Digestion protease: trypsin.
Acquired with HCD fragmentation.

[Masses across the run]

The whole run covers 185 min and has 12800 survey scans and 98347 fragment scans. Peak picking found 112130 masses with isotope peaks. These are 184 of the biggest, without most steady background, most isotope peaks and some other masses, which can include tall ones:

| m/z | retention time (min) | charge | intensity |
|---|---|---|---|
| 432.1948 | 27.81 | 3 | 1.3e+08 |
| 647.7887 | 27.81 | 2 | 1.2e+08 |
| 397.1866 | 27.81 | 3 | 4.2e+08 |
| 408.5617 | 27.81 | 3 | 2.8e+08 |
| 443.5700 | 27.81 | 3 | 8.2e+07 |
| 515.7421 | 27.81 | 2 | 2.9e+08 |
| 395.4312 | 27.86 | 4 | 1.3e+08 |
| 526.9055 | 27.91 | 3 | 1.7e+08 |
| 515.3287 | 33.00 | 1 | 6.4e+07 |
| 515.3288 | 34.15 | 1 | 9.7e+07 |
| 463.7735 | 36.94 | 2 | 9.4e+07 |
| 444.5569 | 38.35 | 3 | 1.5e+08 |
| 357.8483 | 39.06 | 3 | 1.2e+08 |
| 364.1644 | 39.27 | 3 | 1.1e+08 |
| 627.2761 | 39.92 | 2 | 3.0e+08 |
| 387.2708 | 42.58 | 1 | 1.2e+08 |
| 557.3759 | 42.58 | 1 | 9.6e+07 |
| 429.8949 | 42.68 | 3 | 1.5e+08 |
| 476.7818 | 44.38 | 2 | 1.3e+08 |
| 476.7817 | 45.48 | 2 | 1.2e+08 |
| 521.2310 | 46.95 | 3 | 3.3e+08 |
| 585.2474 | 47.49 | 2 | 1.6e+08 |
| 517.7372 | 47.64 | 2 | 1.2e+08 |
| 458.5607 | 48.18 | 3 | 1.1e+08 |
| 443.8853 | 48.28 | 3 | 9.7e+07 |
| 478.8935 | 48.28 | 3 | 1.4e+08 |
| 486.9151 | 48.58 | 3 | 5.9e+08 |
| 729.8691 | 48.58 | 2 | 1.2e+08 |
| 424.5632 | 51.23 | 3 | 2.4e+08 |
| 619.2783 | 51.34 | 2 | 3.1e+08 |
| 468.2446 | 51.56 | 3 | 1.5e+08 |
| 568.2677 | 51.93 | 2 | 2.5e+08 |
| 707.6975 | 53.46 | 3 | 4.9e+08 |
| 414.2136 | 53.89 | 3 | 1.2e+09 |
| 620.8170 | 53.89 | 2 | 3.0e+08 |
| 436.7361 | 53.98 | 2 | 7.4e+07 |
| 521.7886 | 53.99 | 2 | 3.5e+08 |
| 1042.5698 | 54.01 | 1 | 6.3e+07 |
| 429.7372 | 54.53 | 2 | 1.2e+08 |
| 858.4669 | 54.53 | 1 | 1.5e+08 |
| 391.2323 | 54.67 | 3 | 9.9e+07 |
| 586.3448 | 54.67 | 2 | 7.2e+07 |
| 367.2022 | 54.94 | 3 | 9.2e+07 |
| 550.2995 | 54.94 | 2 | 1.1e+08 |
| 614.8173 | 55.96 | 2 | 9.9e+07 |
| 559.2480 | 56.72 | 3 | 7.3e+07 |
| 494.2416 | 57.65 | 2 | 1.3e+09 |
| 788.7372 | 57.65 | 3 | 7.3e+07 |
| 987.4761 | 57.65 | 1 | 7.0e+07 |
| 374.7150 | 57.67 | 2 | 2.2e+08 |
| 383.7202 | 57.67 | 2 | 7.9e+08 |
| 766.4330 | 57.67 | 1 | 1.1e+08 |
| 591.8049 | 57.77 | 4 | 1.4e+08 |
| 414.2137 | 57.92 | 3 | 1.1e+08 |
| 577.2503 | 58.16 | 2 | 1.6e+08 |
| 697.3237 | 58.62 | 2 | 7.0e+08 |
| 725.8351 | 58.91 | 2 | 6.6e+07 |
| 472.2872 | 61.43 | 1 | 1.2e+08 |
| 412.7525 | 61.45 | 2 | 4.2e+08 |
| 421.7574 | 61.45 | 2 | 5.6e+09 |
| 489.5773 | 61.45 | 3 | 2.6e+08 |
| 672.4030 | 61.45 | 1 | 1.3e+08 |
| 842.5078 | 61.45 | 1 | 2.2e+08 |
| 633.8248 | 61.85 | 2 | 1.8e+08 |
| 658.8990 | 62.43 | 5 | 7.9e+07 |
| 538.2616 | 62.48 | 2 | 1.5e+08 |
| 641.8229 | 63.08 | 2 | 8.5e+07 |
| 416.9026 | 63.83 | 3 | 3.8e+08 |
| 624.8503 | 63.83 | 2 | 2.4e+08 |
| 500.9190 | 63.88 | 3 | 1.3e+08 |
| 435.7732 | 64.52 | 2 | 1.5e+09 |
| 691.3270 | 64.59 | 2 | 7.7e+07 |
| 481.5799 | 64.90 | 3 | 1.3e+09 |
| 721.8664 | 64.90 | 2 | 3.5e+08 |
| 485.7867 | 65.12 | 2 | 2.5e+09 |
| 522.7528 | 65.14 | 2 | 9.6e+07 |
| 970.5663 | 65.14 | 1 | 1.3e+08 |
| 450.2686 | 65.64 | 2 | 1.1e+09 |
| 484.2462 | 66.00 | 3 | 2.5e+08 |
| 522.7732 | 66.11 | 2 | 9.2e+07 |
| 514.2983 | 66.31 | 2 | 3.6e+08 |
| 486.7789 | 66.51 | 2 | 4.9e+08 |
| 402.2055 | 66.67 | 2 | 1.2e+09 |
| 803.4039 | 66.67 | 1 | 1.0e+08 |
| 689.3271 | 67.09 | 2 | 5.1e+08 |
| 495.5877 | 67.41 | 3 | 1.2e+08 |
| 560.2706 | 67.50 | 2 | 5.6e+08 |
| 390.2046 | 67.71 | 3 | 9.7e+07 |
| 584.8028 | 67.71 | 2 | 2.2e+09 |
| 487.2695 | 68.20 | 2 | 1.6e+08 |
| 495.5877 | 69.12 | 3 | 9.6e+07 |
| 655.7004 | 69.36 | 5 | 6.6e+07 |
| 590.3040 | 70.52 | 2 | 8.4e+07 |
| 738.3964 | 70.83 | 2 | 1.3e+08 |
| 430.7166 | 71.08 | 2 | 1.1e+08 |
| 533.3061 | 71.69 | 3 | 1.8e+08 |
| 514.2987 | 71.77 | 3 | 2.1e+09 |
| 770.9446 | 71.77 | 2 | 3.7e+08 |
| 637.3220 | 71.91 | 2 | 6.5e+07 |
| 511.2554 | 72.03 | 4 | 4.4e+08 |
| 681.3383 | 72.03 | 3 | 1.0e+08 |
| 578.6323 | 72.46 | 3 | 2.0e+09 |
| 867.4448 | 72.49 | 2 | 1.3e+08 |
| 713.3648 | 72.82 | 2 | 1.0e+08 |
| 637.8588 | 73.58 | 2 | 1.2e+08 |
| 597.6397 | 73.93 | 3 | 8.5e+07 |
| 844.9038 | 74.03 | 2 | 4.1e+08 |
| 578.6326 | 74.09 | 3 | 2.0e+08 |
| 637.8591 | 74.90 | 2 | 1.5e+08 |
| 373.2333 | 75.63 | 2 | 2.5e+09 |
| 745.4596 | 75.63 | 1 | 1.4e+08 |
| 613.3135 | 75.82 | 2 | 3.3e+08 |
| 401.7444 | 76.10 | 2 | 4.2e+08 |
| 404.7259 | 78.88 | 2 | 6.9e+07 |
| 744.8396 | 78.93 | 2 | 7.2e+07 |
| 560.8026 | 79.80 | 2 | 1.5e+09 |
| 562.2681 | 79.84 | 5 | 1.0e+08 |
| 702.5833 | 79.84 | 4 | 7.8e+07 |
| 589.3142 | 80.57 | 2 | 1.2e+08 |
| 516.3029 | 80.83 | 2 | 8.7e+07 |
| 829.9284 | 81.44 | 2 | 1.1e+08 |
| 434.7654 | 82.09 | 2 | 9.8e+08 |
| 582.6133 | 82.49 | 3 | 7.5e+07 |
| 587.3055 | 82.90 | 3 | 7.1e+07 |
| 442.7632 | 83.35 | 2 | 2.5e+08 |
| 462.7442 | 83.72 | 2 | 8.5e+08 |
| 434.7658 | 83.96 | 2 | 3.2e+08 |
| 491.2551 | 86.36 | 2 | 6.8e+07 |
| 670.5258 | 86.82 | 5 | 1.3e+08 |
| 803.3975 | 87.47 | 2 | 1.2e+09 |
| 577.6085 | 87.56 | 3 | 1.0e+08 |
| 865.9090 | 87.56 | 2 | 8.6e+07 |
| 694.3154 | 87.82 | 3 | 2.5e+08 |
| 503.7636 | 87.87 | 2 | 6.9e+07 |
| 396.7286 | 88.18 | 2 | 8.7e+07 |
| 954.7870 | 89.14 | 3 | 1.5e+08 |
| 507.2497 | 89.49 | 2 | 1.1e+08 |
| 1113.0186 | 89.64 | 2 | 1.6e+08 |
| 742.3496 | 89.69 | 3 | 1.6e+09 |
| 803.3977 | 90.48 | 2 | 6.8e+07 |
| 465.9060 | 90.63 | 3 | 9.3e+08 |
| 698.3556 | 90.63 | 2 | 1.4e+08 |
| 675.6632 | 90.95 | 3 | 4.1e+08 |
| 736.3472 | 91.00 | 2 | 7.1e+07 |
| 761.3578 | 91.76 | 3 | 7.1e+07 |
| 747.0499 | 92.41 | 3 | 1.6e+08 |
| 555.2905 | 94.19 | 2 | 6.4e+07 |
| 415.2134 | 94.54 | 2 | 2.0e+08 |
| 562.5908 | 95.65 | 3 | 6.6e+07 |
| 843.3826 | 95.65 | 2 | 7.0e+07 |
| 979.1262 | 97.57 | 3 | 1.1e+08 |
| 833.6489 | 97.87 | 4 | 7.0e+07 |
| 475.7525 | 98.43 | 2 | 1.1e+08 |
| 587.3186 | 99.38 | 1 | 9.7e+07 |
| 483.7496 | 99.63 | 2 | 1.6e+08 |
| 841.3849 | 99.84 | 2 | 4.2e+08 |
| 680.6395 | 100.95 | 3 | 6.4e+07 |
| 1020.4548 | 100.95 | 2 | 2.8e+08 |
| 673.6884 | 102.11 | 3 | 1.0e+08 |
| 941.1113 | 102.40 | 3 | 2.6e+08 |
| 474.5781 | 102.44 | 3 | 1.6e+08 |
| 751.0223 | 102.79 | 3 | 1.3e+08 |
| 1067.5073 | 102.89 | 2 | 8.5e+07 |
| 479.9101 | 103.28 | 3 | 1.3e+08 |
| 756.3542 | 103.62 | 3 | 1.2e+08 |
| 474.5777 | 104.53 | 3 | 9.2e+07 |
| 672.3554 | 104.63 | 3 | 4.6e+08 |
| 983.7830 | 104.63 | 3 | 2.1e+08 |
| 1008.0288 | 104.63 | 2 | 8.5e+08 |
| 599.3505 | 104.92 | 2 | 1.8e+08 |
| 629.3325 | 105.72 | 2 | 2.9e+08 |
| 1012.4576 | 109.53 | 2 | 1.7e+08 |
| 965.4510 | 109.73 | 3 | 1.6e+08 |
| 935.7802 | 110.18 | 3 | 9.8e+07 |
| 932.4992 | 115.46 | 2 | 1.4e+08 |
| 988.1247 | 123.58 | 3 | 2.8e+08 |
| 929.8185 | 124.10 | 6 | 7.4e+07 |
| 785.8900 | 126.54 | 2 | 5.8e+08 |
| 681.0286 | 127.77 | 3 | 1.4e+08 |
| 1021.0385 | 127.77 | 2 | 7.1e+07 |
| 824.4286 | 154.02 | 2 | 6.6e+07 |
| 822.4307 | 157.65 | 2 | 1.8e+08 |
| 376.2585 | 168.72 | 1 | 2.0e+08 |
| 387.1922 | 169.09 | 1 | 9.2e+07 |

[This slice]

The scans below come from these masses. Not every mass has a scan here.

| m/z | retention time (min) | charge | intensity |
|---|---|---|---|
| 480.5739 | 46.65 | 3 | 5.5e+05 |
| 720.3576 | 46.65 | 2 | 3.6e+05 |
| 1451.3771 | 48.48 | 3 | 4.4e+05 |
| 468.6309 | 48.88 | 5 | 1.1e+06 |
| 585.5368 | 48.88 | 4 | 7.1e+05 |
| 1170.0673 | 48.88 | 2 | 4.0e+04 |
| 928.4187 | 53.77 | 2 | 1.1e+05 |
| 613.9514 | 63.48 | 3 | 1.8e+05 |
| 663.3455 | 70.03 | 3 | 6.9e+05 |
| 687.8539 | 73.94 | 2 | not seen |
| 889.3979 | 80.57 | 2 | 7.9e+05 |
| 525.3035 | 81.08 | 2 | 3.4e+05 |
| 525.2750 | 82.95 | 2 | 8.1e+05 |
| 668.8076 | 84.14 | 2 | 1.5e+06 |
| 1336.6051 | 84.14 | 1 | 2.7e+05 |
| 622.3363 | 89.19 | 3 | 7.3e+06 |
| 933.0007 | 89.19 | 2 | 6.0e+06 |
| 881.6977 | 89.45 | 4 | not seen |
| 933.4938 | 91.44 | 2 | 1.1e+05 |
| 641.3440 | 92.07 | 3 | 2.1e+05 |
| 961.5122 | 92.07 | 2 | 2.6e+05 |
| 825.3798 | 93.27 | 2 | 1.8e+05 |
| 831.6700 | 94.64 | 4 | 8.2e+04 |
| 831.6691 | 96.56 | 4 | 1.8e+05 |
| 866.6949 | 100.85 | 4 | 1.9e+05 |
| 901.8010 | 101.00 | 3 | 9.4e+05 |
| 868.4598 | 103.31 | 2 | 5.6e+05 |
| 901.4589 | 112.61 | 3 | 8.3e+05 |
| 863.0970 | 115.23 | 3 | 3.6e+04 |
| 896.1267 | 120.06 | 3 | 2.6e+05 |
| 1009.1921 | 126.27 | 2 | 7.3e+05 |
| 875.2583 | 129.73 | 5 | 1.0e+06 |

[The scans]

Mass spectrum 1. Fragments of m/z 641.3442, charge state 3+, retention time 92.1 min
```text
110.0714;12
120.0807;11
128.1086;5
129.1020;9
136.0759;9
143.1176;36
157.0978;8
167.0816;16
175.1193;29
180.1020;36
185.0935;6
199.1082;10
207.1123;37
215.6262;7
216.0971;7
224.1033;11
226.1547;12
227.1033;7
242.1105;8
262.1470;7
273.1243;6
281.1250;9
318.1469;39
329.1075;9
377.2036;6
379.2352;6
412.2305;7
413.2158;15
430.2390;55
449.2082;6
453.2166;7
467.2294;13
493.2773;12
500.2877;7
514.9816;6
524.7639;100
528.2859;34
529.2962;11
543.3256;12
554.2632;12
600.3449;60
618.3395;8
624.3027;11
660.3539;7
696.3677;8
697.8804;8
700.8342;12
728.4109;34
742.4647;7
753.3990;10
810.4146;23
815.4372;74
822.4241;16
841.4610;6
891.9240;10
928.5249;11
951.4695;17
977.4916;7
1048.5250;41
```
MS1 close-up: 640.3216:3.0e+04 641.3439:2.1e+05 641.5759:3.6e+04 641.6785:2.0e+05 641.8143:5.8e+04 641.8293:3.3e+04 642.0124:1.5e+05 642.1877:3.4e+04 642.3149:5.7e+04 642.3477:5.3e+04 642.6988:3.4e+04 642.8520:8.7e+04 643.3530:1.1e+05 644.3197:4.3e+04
Possible identities:
#1 (cam)-IM(ox)PLPAGGPSISQGLPASR, probability 90%
Assignments:
  175.1193 y1
  262.1470 y2
  430.2390 y4
  215.6262 y4^2+
  543.3256 y5
  600.3449 y6
  728.4109 y7
  815.4372 y8
  928.5249 y9
  697.8804 y15^2+
  318.1469 b2
  528.2859 b4
  696.3677 b6
  753.3990 b7
  810.4146 b8
  412.2305 y4-18
  413.2158 y4-17
  207.1123 y4-17^2+
  143.1176 a1
  500.2877 a4
  157.0978 internal-PS-28
  167.0816 internal-PS-18
  185.0935 internal-PS
  216.0971 internal-SQ
  379.2352 internal-PLPA
  493.2773 internal-PLPAGG

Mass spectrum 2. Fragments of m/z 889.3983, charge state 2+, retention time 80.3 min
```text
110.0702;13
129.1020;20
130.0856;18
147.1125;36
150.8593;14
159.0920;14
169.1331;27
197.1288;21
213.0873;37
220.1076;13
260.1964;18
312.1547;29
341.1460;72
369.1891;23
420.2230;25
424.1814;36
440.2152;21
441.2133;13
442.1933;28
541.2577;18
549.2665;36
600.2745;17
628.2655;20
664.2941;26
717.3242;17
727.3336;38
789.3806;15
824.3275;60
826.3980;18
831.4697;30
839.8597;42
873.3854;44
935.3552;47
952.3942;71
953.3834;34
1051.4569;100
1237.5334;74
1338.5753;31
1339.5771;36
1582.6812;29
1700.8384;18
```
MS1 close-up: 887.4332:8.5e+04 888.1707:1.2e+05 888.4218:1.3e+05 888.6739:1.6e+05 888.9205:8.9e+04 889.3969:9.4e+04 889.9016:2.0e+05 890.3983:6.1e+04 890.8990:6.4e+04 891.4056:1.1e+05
Possible identities:
#1 VPDQTWVQC(cam)DEC(cam)LK, probability 99%
Assignments:
  147.1125 y1
  260.1964 y2
  420.2230 y3
  549.2665 y4
  664.2941 y5
  824.3275 y6
  952.3942 y7
  1051.4569 y8
  1237.5334 y9
  1338.5753 y10
  839.8597 y13^2+
  197.1288 b2
  312.1547 b3
  440.2152 b4
  541.2577 b5
  727.3336 b6
  826.3980 b7
  129.1020 y1-18
  130.0856 y1-17
  935.3552 y7-17
  169.1331 a2
  213.0873 internal-PD
  341.1460 internal-PDQ
  442.1933 internal-PDQT
  159.0920 W immonium
  1339.5771 y10 isotope

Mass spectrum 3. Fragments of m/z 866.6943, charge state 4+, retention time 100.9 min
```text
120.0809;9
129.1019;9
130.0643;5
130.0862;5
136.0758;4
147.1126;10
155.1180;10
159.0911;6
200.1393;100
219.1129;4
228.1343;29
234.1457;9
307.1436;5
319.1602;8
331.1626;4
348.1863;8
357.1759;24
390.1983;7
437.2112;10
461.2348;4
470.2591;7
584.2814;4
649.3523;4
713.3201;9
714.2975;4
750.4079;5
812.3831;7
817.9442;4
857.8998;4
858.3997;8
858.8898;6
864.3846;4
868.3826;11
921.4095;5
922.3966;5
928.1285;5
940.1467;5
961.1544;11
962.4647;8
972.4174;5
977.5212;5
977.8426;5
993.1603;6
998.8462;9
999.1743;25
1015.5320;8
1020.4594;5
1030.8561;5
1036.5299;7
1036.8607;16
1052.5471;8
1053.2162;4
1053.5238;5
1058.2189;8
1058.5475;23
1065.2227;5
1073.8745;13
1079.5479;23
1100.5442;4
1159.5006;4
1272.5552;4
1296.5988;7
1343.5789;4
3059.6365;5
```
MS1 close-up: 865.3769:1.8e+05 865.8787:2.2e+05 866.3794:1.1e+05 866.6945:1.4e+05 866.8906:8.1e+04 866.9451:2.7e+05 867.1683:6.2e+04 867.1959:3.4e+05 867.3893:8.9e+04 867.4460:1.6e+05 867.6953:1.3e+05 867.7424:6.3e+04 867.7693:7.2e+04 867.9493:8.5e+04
Possible identities:
#1 (cam)-GIEILTDM(ox)SRPVELSDRETLLNSATTSLNSK, probability 40%
Assignments:
  147.1126 y1
  234.1457 y2
  348.1863 y3
  649.3523 y6
  750.4079 y7
  817.9442 y15^2+
  961.1544 y26^3+
  998.8462 y27^3+
  1036.5299 y28^3+
  1079.5479 y29^3+
  228.1343 b2
  357.1759 b3
  470.2591 b4
  129.1019 y1-18
  130.0862 y1-17
  331.1626 y3-17
  200.1393 a2
  999.1743 y27^3+ isotope
  1036.8607 y28^3+ isotope

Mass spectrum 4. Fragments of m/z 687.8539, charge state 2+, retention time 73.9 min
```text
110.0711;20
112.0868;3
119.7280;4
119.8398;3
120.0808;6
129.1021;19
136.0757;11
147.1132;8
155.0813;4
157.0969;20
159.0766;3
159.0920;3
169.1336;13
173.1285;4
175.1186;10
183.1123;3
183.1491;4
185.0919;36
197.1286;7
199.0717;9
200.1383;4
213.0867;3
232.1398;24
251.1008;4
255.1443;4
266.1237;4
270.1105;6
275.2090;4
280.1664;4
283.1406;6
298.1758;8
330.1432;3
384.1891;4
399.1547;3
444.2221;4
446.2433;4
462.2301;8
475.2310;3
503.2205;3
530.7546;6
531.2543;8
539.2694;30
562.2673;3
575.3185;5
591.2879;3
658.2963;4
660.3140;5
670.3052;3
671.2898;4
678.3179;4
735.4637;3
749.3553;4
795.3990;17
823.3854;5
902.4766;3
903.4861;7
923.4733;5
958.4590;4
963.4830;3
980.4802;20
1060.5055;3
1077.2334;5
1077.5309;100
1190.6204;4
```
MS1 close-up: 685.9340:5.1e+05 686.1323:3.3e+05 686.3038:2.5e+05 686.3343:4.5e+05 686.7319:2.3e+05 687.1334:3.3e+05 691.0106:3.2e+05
Possible identities:
#1 SPIPGQGYLGTER, probability 99%
Assignments:
  175.1186 y1
  462.2301 y4
  575.3185 y5
  795.3990 y7
  980.4802 y9
  1077.5309 y10
  539.2694 y10^2+
  1190.6204 y11
  185.0919 b2
  298.1758 b3
  444.2221 y4-18
  1060.5055 y10-17
  530.7546 y10-17^2+
  280.1664 b3-18
  157.0969 a2
  155.0813 internal-PG
  159.0766 internal-GT
  283.1406 internal-PGQ
  503.2205 internal-PGQGY
  112.0868 R-17 immonium
  136.0757 Y immonium

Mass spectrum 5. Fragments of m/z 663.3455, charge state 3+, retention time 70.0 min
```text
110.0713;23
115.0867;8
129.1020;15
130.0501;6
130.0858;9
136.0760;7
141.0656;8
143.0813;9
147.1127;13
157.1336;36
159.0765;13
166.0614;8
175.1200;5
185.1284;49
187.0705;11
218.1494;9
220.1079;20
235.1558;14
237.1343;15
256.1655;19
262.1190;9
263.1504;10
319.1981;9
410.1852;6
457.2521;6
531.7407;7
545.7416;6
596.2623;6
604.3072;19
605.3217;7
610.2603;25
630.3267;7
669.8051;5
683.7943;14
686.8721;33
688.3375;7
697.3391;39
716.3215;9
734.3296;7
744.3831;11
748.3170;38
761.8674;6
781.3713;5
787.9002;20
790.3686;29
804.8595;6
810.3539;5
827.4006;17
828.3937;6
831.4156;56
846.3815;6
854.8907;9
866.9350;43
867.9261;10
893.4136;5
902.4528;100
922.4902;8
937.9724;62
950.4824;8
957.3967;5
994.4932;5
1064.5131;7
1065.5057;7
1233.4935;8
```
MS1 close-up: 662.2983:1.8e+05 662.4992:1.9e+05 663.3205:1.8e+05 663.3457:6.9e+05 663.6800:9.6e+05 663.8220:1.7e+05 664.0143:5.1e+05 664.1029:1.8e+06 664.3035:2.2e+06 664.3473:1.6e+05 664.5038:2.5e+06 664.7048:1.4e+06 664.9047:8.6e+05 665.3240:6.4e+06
Possible identities:
#1 IAAASSDLYLRPGSEQPGR, probability 99%
Assignments:
  175.1200 y1
  457.2521 y4
  827.4006 y8
  630.3267 y11^2+
  686.8721 y12^2+
  744.3831 y13^2+
  787.9002 y14^2+
  831.4156 y15^2+
  866.9350 y16^2+
  902.4528 y17^2+
  937.9724 y18^2+
  185.1284 b2
  256.1655 b3
  157.1336 a2
  115.0867 internal-AA-28
  141.0656 internal-AS-18
  143.0813 internal-AA
  159.0765 internal-AS
  136.0760 Y immonium

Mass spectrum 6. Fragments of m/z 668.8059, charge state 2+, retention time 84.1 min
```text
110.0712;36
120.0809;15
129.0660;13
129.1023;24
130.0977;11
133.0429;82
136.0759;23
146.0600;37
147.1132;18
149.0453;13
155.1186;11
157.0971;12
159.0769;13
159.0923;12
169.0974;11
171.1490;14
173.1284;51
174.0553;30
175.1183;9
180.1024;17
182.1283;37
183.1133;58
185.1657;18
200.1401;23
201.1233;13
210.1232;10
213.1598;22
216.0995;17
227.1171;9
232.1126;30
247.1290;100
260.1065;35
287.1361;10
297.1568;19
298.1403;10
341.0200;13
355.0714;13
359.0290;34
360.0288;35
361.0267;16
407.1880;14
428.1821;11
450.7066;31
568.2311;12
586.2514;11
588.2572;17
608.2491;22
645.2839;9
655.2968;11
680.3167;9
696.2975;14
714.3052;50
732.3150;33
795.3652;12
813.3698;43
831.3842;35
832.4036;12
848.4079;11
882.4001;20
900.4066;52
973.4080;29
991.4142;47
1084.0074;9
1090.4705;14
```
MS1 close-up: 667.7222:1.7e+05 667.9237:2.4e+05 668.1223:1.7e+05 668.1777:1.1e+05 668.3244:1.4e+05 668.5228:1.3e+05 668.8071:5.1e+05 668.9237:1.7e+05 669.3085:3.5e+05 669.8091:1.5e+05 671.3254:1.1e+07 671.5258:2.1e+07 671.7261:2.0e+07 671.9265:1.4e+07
Possible identities:
#1 VGASASDGSVC(cam)VLD, probability 99%
Assignments:
  247.1290 y2
  157.0971 b2
  588.2572 b7
  645.2839 b8
  732.3150 b9
  831.3842 b10
  991.4142 b11
  210.1232 b3-18
  297.1568 b4-18
  714.3052 b9-18
  813.3698 b10-18
  973.4080 b11-18
  129.1023 a2
  200.1401 a3
  216.0995 internal-GAS
  287.1361 internal-GASA
  133.0429 C(cam) immonium

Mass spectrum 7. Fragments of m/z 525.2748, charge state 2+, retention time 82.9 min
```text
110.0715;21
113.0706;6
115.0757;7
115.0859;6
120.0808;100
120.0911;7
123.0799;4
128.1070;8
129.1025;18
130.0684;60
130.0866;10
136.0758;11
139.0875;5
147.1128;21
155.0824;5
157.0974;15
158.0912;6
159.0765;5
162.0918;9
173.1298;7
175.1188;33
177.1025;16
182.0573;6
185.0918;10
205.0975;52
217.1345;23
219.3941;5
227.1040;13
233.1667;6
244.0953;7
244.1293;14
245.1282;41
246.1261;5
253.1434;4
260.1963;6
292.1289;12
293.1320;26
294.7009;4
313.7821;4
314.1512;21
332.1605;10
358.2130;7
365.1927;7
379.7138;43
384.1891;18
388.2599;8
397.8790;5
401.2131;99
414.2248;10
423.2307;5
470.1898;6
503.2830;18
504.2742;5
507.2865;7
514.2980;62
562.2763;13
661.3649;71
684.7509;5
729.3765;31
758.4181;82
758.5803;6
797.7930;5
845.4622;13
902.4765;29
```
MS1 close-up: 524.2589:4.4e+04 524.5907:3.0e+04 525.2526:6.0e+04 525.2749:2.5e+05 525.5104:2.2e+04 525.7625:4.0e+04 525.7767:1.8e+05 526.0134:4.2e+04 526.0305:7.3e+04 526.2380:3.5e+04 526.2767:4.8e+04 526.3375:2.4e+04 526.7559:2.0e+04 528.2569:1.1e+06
Possible identities:
#1 FGSPFIPER, probability 99%
Assignments:
  175.1188 y1
  401.2131 y3
  514.2980 y4
  661.3649 y5
  758.4181 y6
  379.7138 y6^2+
  845.4622 y7
  423.2307 y7^2+
  902.4765 y8
  205.0975 b2
  292.1289 b3
  158.0912 y1-17
  384.1891 y3-17
  414.2248 y7-18^2+
  177.1025 a2
  157.0974 internal-SP-28
  185.0918 internal-SP
  217.1345 internal-PF-28
  227.1040 internal-PE
  245.1282 internal-PF
  314.1512 internal-SPF-18
  332.1605 internal-SPF
  358.2130 internal-PFI
  120.0808 F immonium

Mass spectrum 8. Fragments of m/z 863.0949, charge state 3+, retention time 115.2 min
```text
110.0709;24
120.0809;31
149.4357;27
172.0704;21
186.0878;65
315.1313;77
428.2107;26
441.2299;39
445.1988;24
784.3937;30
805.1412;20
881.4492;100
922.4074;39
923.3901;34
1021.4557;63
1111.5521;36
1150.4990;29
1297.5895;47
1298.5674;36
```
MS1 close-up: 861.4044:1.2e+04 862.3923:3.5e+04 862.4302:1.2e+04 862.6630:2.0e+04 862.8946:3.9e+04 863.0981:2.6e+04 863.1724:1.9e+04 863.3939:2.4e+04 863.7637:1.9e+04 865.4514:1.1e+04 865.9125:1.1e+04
Possible identities:
#1 GQEPGLTAFLEVSFTEPPGDDKPR, probability 60%
Assignments:
  784.3937 y7
  881.4492 y8
  441.2299 y8^2+
  1111.5521 y10
  186.0878 b2
  315.1313 b3
  120.0809 F immonium

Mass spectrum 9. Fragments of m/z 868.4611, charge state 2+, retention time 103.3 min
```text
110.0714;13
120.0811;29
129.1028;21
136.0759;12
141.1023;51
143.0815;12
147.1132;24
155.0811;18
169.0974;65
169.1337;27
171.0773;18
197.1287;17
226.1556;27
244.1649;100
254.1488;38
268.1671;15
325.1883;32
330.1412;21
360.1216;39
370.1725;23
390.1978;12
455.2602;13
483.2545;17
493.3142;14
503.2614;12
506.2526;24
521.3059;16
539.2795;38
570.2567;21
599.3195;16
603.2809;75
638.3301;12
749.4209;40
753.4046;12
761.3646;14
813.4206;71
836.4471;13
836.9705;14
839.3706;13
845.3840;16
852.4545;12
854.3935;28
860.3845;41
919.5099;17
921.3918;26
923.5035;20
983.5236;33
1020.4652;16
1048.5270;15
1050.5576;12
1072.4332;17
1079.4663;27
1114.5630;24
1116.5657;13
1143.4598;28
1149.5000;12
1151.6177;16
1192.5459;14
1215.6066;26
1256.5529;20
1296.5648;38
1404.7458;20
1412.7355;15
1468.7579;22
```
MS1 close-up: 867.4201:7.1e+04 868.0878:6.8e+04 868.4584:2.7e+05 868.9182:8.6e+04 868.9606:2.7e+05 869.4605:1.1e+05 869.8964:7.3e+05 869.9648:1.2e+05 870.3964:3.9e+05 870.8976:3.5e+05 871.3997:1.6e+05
Possible identities:
#1 APVGPVTMGLPLPM(ox)DPK, probability 99%
Assignments:
  147.1132 y1
  244.1649 y2
  603.2809 y5
  813.4206 y7
  983.5236 y9
  1114.5630 y10
  1215.6066 y11
  1468.7579 y14
  169.0974 b2
  268.1671 b3
  325.1883 b4
  521.3059 b6
  753.4046 b8
  923.5035 b10
  129.1028 y1-18
  226.1556 y2-18
  539.2795 y5-64
  749.4209 y7-64
  483.2545 y9-18^2+
  1151.6177 y11-64
  141.1023 a2
  493.3142 a6
  254.1488 internal-PVG
  360.1216 internal-PM(ox)D
  570.2567 internal-PLPM(ox)D
  599.3195 internal-PVTMGL

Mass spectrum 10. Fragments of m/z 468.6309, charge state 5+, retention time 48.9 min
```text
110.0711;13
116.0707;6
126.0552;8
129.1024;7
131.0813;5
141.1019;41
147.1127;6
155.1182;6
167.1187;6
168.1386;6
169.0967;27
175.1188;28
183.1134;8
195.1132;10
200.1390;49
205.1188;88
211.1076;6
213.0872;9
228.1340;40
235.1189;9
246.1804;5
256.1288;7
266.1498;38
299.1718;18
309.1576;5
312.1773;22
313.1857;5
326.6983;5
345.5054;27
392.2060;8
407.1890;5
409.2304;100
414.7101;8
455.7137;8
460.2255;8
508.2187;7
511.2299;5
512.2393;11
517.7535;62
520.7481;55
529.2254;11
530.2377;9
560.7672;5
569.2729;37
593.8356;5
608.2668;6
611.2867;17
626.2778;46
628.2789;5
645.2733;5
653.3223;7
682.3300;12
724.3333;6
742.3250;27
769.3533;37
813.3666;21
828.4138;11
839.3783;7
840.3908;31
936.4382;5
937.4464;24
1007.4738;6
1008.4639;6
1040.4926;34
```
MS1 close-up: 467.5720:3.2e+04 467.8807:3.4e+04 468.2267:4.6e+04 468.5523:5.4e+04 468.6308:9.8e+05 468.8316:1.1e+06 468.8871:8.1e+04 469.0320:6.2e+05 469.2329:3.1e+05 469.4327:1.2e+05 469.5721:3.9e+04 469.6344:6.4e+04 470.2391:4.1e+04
Possible identities:
#1 NLAPHHASPDPPAPPASASDPHR, probability 99%
Assignments:
  175.1188 y1
  312.1773 y2
  409.2304 y3
  205.1188 y3^2+
  611.2867 y5
  682.3300 y6
  769.3533 y7
  840.3908 y8
  937.4464 y9
  517.7535 y10^2+
  345.5054 y10^3+
  228.1340 b2
  299.1718 b3
  828.4138 b8
  414.7101 b8^2+
  309.1576 b9^3+
  1040.4926 b10
  520.7481 b10^2+
  569.2729 b11^2+
  653.3223 b13^2+
  392.2060 y3-17
  460.2255 y9-18^2+
  211.1076 b2-17
  512.2393 b10-17^2+
  560.7672 b11-17^2+
  200.1390 a2
  141.1019 internal-AP-28
  167.1187 internal-PP-28
  169.0967 internal-AP
  195.1132 internal-PP
  213.0872 internal-PD
  235.1189 internal-PH
  256.1288 internal-ASP
  266.1498 internal-PPA
  407.1890 internal-PDPP
  529.2254 internal-PASASD
  110.0711 H immonium

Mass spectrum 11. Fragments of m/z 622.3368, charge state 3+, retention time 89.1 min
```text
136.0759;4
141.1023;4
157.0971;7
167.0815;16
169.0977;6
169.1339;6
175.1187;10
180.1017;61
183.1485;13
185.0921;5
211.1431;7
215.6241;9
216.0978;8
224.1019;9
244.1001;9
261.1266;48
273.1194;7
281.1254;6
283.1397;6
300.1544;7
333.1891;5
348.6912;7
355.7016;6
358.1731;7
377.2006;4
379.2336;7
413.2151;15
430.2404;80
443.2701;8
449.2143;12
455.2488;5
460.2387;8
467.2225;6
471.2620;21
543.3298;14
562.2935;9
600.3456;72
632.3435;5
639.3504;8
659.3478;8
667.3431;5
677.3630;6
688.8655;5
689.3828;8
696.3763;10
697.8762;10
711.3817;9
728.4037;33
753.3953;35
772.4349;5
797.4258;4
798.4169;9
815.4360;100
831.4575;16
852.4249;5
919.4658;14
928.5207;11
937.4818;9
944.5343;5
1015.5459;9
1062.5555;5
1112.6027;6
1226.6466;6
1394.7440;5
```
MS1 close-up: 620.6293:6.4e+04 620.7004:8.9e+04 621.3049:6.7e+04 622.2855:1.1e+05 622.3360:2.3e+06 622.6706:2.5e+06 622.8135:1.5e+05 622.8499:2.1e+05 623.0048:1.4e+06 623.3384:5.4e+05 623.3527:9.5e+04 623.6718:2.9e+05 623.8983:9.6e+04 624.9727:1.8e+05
Against scan 1, this peptide measures about 57.02 Da lighter. The peaks in common include that scan's y4, y4^2+, y5, y6, y7, y8, y9 and y15^2+. Shifted by that mass: that scan's b2 to 261.1266, b4 to 471.2620, b6 to 639.3504, b7 to 696.3763, b8 to 753.3953.
Possible identities:
#1 IM(ox)PLPAGGPSISQGLPASR, probability 99%
Assignments:
  175.1187 y1
  333.1891 y3
  430.2404 y4
  215.6241 y4^2+
  543.3298 y5
  600.3456 y6
  728.4037 y7
  815.4360 y8
  928.5207 y9
  1015.5459 y10
  1112.6027 y11
  1226.6466 y13
  1394.7440 y15
  697.8762 y15^2+
  261.1266 b2
  471.2620 b4
  639.3504 b6
  696.3763 b7
  753.3953 b8
  937.4818 b10
  413.2151 y4-17
  711.3817 y7-17
  355.7016 y7-18^2+
  797.4258 y8-18
  798.4169 y8-17
  688.8655 y15-18^2+
  919.4658 b10-18
  443.2701 a4
  141.1023 internal-PA-28
  157.0971 internal-PS-28
  167.0815 internal-PS-18
  169.0977 internal-PA
  183.1485 internal-PL-28
  185.0921 internal-PS
  211.1431 internal-PL
  216.0978 internal-SQ
  273.1194 internal-SQG
  283.1397 internal-PAGG
  379.2336 internal-PLPA
  467.2225 internal-PAGGPS

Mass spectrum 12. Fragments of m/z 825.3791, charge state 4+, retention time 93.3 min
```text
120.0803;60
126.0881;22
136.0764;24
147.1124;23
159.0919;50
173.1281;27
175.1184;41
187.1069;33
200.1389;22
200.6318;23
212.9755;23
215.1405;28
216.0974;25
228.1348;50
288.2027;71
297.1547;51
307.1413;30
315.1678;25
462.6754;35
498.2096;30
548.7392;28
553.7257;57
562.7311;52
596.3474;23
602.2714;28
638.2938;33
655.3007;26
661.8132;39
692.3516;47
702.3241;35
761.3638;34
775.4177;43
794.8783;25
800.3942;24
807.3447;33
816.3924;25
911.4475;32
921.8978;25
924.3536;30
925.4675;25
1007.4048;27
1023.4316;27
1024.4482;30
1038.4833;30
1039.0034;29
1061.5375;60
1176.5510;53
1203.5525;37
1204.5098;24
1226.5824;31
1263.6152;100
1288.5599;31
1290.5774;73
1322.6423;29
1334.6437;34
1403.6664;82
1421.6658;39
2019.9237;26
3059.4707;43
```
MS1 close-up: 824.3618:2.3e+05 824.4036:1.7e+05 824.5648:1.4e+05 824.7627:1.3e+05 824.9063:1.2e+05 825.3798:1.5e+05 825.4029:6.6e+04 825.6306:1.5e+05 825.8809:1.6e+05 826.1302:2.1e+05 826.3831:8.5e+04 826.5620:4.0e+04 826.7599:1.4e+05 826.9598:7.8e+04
Possible identities:
#1 M(diox)MVDKDGDVTVTNDGATILSMM(ox)DVDHQIAK, probability 25%
#2 M(diox)MVDKDGDVTVTNDGATILSM(ox)MDVDHQIAK, probability 5%
#3 MM(diox)VDKDGDVTVTNDGATILSM(ox)MDVDHQIAK, probability 5%
Assignments (top candidate):
  147.1124 y1
  596.3474 y5
  925.4675 y8
  1203.5525 y10
  602.2714 y10^2+
  1290.5774 y11
  1403.6664 y12
  702.3241 y12^2+
  1038.4833 y19^2+
  924.3536 b8
  462.6754 b8^2+
  1023.4316 b9
  562.7311 b10^2+
  200.1389 y2-18
  1226.5824 y11-64
  800.3942 y14-18^2+
  553.7257 b10-18^2+
  297.1547 internal-VTN-18
  315.1678 internal-VTN

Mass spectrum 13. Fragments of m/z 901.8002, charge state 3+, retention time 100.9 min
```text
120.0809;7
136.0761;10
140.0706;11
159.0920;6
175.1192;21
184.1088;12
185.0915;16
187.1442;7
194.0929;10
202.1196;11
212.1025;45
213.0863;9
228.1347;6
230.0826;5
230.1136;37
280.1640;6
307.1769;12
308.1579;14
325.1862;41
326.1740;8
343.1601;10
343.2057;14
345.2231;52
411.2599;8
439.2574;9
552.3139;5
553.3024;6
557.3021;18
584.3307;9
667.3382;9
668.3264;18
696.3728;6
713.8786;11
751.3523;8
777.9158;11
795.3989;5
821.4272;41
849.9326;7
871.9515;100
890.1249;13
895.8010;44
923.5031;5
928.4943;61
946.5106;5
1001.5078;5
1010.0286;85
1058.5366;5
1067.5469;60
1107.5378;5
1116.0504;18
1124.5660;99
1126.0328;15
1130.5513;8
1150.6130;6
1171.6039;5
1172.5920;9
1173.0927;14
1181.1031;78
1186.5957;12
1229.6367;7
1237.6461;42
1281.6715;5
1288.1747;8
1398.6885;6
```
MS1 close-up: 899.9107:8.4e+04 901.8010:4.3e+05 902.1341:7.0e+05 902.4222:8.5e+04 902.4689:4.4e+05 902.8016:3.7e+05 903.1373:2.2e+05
Possible identities:
#1 QTILNDYITSQQMQVNLRPDVAR, probability 99%
Assignments:
  175.1192 y1
  345.2231 y3
  557.3021 y5
  584.3307 y10^2+
  713.8786 y12^2+
  777.9158 y13^2+
  821.4272 y14^2+
  871.9515 y15^2+
  928.4943 y16^2+
  1010.0286 y17^2+
  1067.5469 y18^2+
  1124.5660 y19^2+
  1181.1031 y20^2+
  1237.6461 y21^2+
  1288.1747 y22^2+
  230.1136 b2
  1229.6367 b21^2+
  696.3728 y6-17
  923.5031 y8-17
  1150.6130 y10-17
  1281.6715 y11-17
  1001.5078 y17-17^2+
  1058.5366 y18-18^2+
  1116.0504 y19-17^2+
  1172.5920 y20-17^2+
  212.1025 b2-18
  213.0863 b2-17
  325.1862 b3-18
  326.1740 b3-17
  439.2574 b4-17
  552.3139 b5-18
  553.3024 b5-17
  667.3382 b6-18
  668.3264 b6-17
  202.1196 a2
  895.8010 prec-18^3+
  228.1347 internal-LN
  343.1601 internal-LND
  136.0761 Y immonium
  1173.0927 y20-17^2+ isotope

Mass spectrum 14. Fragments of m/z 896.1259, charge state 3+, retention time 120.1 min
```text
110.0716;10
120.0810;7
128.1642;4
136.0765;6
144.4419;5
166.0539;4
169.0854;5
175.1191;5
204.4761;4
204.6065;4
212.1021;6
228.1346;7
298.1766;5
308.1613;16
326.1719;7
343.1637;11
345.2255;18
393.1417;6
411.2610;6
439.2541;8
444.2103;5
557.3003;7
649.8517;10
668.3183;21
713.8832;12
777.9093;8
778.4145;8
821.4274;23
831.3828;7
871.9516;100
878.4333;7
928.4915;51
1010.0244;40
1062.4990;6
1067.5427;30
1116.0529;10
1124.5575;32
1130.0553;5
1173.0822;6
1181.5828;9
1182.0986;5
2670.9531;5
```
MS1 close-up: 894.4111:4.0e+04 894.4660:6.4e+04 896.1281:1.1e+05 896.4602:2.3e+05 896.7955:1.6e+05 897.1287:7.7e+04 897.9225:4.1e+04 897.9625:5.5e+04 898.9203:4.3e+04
Against scan 13, this peptide measures about 17.02 Da lighter. Recurring here: scan 13's y12^2+, y13^2+, y14^2+, y15^2+, y16^2+, y17^2+, y18^2+ and y19^2+.
Possible identities:
#1 (pyro)-QTILNDYITSQQMQVNLRPDVAR, probability 99%
Assignments:
  175.1191 y1
  345.2255 y3
  557.3003 y5
  649.8517 y11^2+
  713.8832 y12^2+
  777.9093 y13^2+
  821.4274 y14^2+
  871.9516 y15^2+
  928.4915 y16^2+
  1010.0244 y17^2+
  1067.5427 y18^2+
  1124.5575 y19^2+
  326.1719 b3
  439.2541 b4
  668.3183 b6
  831.3828 b7
  1116.0529 y19-17^2+
  308.1613 b3-18
  298.1766 a3
  411.2610 a4
  228.1346 internal-LN
  393.1417 internal-NDY
  136.0765 Y immonium
  778.4145 y13^2+ isotope

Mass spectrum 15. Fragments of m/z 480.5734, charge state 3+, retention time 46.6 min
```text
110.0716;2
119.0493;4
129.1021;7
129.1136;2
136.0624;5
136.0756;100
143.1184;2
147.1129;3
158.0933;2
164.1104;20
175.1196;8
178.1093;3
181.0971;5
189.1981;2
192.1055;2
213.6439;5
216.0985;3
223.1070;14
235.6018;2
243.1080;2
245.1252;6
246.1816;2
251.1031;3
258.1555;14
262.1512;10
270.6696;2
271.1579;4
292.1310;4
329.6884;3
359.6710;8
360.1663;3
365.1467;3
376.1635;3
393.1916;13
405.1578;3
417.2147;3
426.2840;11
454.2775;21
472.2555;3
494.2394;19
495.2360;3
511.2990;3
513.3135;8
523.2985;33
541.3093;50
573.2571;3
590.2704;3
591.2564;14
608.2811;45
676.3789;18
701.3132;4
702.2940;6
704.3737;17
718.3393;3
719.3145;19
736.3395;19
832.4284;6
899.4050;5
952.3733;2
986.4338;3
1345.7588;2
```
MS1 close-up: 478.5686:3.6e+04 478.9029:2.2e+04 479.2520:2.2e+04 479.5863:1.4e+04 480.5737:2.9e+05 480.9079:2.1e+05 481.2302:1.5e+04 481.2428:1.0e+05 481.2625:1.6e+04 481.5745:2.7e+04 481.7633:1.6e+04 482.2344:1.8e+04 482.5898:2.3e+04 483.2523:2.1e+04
Possible identities:
#1 RTPVSYQNTMSR, probability 99%
Assignments:
  175.1196 y1
  262.1512 y2
  393.1916 y3
  494.2394 y4
  608.2811 y5
  736.3395 y6
  899.4050 y7
  986.4338 y8
  258.1555 b2
  178.1093 b3^2+
  454.2775 b4
  541.3093 b5
  271.1579 b5^2+
  704.3737 b6
  832.4284 b7
  158.0933 y1-17
  245.1252 y2-17
  376.1635 y3-17
  590.2704 y5-18
  591.2564 y5-17
  719.3145 y6-17
  359.6710 y6-18^2+
  523.2985 b5-18
  129.1136 a1
  426.2840 a4
  513.3135 a5
  676.3789 a6
  216.0985 internal-NT
  223.1070 internal-SY-28
  243.1080 internal-QN
  251.1031 internal-SY
  292.1310 internal-YQ
  136.0756 Y immonium

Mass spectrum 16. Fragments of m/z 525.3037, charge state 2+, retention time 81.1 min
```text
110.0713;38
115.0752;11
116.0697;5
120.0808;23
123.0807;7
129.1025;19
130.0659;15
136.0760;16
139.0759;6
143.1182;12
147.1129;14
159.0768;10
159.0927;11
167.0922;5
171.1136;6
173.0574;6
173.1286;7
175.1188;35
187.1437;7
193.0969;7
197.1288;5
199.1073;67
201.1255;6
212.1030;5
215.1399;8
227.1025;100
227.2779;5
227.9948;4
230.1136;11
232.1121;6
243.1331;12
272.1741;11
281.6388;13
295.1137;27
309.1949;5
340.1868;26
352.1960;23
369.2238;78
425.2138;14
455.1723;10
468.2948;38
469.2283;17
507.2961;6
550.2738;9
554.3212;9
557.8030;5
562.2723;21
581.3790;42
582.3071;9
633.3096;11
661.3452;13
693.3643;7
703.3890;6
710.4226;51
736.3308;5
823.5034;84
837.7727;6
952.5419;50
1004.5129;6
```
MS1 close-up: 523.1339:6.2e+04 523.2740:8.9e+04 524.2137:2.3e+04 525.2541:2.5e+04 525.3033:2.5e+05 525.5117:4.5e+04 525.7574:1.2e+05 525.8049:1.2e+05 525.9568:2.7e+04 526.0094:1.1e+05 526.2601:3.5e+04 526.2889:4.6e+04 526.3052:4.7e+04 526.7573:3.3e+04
Possible identities:
#1 PELELVPPR, probability 99%
Assignments:
  175.1188 y1
  272.1741 y2
  369.2238 y3
  468.2948 y4
  581.3790 y5
  710.4226 y6
  823.5034 y7
  952.5419 y8
  227.1025 b2
  340.1868 b3
  469.2283 b4
  582.3071 b5
  352.1960 y3-17
  199.1073 a2
  554.3212 a5
  197.1288 internal-VP
  215.1399 internal-EL-28
  243.1331 internal-EL

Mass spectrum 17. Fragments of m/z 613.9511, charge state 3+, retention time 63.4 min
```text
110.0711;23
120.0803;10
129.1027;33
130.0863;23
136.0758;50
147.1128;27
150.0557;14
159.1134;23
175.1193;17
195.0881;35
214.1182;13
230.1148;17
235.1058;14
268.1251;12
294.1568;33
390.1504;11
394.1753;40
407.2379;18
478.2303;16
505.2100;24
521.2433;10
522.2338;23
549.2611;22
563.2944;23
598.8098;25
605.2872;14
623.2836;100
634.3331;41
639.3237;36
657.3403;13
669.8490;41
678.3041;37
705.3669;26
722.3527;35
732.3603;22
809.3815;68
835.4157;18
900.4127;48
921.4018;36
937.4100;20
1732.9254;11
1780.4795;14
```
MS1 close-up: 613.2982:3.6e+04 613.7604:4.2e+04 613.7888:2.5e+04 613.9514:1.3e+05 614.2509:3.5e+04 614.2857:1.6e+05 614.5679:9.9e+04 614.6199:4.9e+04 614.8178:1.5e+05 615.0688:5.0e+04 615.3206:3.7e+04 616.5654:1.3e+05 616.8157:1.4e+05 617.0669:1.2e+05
Possible identities:
#1 GHVLSYEGGMSVTQC(cam)SK, probability 99%
Assignments:
  147.1128 y1
  394.1753 y3
  522.2338 y4
  623.2836 y5
  722.3527 y6
  809.3815 y7
  549.2611 y15^3+
  195.0881 b2
  294.1568 b3
  407.2379 b4
  657.3403 b6
  900.4127 b9
  129.1027 y1-18
  130.0863 y1-17
  505.2100 y4-17
  639.3237 b6-18
  230.1148 internal-TQ
  110.0711 H immonium
  136.0758 Y immonium

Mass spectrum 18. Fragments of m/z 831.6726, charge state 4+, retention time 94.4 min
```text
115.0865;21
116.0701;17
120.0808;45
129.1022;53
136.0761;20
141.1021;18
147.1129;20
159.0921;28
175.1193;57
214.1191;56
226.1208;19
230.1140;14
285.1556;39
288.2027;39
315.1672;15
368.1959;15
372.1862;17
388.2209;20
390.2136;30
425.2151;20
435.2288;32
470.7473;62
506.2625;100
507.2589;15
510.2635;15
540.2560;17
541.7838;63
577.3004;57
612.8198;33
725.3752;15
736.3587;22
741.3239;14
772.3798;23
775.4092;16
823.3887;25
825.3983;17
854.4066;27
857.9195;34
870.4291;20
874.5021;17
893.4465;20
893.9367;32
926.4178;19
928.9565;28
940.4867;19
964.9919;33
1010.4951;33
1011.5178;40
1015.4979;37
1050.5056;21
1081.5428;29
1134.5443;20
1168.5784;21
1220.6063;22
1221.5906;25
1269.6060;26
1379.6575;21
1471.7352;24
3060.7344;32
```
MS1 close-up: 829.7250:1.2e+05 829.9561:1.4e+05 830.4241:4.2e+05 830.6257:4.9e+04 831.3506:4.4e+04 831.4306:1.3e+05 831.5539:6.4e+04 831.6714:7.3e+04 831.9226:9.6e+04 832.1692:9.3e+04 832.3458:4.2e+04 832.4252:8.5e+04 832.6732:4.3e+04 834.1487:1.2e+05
Possible identities: unidentified

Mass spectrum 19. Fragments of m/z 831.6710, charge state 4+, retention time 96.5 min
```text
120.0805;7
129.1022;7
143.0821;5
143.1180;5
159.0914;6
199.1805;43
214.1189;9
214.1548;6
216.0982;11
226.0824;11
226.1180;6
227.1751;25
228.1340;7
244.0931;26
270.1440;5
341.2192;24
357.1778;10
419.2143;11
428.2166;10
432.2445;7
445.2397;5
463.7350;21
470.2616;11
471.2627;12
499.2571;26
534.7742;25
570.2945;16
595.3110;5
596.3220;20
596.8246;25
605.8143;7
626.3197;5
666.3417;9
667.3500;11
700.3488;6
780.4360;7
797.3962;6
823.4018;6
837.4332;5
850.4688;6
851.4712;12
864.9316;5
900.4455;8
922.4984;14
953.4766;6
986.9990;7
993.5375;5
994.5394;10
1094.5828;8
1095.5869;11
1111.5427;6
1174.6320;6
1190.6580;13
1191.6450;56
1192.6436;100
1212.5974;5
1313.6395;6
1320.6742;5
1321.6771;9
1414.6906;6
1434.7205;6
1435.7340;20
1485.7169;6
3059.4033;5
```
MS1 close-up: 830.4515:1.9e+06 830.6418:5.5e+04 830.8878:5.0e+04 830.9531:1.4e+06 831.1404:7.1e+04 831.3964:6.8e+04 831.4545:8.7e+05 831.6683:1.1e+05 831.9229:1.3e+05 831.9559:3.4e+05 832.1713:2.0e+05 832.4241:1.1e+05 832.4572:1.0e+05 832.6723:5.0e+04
Possible identities: no confident match

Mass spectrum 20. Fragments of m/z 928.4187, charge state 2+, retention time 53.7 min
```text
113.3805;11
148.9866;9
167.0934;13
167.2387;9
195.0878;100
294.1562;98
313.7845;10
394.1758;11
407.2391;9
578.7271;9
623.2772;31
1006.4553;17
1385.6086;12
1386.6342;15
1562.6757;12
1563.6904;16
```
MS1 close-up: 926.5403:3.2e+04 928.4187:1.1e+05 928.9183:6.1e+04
Relative to scan 17, this peptide measures about 15.99 Da heavier. Shared peaks include that scan's b2, b3, b4, y3 and y5.
Possible identities:
#1 GHVLSYEGGM(ox)SVTQC(cam)SK, probability 90%
Assignments:
  394.1758 y3
  623.2772 y5
  1562.6757 y14
  195.0878 b2
  294.1562 b3
  407.2391 b4
  1006.4553 y10-64
  167.0934 a2
  1563.6904 y14 isotope

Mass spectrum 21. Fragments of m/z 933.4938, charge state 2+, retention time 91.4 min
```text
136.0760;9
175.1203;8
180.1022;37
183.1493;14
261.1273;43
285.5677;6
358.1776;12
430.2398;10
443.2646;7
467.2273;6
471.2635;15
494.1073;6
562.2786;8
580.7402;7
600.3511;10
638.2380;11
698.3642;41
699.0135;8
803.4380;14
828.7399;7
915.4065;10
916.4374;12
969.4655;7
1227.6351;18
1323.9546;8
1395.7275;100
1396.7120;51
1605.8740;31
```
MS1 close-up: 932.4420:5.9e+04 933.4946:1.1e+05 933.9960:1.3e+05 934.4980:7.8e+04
Against scan 11, the neutral mass is about 0.98 Da heavier. Recurring here: that scan's b2, b4, y1, y4 and y6. Shifted by that mass, divided by the ion's charge: that scan's y13 to 1227.6351, y15 to 1395.7275, y15^2+ to 698.3642.
Possible identities:
#1 IM(ox)PLPAGGPSISQ(deam)GLPASR, probability 80%
Assignments:
  175.1203 y1
  430.2398 y4
  600.3511 y6
  1227.6351 y13
  1395.7275 y15
  698.3642 y15^2+
  1605.8740 y17
  803.4380 y17^2+
  261.1273 b2
  358.1776 b3
  471.2635 b4
  467.2273 internal-PAGGPS

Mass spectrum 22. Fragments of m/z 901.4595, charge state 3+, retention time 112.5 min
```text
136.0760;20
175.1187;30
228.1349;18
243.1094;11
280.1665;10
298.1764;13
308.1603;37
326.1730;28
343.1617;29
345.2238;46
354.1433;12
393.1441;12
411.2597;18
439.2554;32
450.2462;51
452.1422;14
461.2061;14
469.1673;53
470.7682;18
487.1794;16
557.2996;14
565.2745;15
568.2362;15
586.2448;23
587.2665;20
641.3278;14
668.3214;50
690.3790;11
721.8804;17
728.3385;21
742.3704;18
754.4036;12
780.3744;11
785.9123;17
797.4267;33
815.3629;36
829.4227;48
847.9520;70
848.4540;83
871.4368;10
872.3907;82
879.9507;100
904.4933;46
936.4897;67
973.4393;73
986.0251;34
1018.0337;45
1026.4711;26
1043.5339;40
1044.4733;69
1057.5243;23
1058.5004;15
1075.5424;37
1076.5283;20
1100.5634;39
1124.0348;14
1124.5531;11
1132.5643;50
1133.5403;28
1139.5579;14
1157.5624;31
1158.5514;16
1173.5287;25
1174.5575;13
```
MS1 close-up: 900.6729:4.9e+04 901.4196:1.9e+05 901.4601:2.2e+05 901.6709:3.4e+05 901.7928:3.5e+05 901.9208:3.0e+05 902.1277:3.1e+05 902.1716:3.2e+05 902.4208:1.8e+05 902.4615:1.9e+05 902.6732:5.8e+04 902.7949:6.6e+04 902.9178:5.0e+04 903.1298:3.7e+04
Against scan 14, the neutral mass is about 16.00 Da heavier. Recurring here: scan 14's b3, b4, b6, y1, y3 and y5. Moved by the same mass, divided by the ion's charge: that scan's y12^2+ to 721.8804, y13^2+ to 785.9123, y14^2+ to 829.4227, y15^2+ to 879.9507, y16^2+ to 936.4897.
Possible identities:
#1 (pyro)-QTILNDYITSQQM(ox)QVNLRPDVAR, probability 99%
Assignments:
  175.1187 y1
  345.2238 y3
  557.2996 y5
  470.7682 y8^2+
  721.8804 y12^2+
  785.9123 y13^2+
  829.4227 y14^2+
  879.9507 y15^2+
  936.4897 y16^2+
  1018.0337 y17^2+
  1075.5424 y18^2+
  326.1730 b3
  439.2554 b4
  668.3214 b6
  1132.5643 b10
  797.4267 y14-64^2+
  847.9520 y15-64^2+
  871.4368 y15-17^2+
  904.4933 y16-64^2+
  986.0251 y17-64^2+
  1043.5339 y18-64^2+
  1124.0348 y19-17^2+
  308.1603 b3-18
  298.1764 a3
  411.2597 a4
  343.1617 internal-LND
  136.0760 Y immonium
  848.4540 y15-64^2+ isotope

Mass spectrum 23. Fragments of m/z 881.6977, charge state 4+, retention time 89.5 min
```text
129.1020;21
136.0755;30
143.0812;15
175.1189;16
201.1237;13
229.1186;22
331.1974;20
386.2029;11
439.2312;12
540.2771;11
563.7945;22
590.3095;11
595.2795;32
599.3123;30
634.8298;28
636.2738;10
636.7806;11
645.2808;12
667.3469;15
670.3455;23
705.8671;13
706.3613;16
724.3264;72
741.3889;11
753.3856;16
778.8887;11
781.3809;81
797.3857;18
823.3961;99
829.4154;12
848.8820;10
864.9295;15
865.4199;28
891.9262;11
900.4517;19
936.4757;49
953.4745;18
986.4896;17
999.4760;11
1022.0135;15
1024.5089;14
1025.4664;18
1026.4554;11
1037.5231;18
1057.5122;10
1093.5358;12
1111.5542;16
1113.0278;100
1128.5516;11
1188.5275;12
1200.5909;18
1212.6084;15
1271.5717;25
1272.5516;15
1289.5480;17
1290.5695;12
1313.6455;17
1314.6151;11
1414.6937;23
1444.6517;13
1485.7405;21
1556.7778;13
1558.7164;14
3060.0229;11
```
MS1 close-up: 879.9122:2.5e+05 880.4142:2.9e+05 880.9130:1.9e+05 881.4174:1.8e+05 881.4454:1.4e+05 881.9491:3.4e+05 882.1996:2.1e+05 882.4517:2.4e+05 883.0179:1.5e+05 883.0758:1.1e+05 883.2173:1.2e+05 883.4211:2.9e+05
Possible identities:
#1 EKLAQQQASAAAAAAAATAAATAATTTSAGVSHQNPSK, probability 99%
Assignments:
  331.1974 y3
  797.3857 y7
  953.4745 y9
  1024.5089 y10
  1111.5542 y11
  1212.6084 y12
  1313.6455 y13
  1414.6937 y14
  1485.7405 y15
  1556.7778 y16
  778.8887 y16^2+
  829.4154 y17^2+
  864.9295 y18^2+
  900.4517 y19^2+
  986.4896 y21^2+
  1022.0135 y22^2+
  1057.5122 y23^2+
  1128.5516 y25^2+
  563.7945 b11^2+
  599.3123 b12^2+
  634.8298 b13^2+
  670.3455 b14^2+
  705.8671 b15^2+
  741.3889 b16^2+
  129.1020 y1-18
  1093.5358 y11-18
  891.9262 y19-17^2+
  1037.5231 b10-18
  590.3095 b12-18^2+

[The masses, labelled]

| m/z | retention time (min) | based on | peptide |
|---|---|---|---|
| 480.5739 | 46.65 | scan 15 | RTPVSYQNTMSR |
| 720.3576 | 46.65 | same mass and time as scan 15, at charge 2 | RTPVSYQNTMSR |
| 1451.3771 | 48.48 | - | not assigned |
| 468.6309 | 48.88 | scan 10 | NLAPHHASPDPPAPPASASDPHR |
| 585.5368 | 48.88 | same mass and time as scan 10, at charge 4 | NLAPHHASPDPPAPPASASDPHR |
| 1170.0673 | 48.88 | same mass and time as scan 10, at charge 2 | NLAPHHASPDPPAPPASASDPHR |
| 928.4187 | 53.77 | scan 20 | GHVLSYEGGM(ox)SVTQC(cam)SK |
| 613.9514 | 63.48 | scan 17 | GHVLSYEGGMSVTQC(cam)SK |
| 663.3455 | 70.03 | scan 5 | IAAASSDLYLRPGSEQPGR |
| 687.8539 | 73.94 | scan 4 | SPIPGQGYLGTER |
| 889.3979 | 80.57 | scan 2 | VPDQTWVQC(cam)DEC(cam)LK |
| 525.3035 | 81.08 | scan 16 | PELELVPPR |
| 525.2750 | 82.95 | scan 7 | FGSPFIPER |
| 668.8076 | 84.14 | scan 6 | VGASASDGSVC(cam)VLD |
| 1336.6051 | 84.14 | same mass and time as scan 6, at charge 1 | VGASASDGSVC(cam)VLD |
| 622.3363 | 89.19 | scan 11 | IM(ox)PLPAGGPSISQGLPASR |
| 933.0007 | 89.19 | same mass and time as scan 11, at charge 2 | IM(ox)PLPAGGPSISQGLPASR |
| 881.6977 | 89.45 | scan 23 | EKLAQQQASAAAAAAAATAAATAATTTSAGVSHQNPSK |
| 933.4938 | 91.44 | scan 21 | IM(ox)PLPAGGPSISQ(deam)GLPASR (uncertain) |
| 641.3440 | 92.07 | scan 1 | (cam)-IM(ox)PLPAGGPSISQGLPASR |
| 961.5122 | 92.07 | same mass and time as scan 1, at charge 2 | (cam)-IM(ox)PLPAGGPSISQGLPASR |
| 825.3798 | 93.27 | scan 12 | M(diox)MVDKDGDVTVTNDGATILSMM(ox)DVDHQIAK (only a guess) |
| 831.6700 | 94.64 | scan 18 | not assigned |
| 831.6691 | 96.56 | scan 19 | not assigned |
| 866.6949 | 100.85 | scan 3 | (cam)-GIEILTDM(ox)SRPVELSDRETLLNSATTSLNSK (only a guess) |
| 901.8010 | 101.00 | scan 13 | QTILNDYITSQQMQVNLRPDVAR |
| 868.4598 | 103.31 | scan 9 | APVGPVTMGLPLPM(ox)DPK |
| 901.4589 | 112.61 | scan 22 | (pyro)-QTILNDYITSQQM(ox)QVNLRPDVAR |
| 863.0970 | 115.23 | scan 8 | GQEPGLTAFLEVSFTEPPGDDKPR (uncertain) |
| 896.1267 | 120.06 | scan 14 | (pyro)-QTILNDYITSQQMQVNLRPDVAR |
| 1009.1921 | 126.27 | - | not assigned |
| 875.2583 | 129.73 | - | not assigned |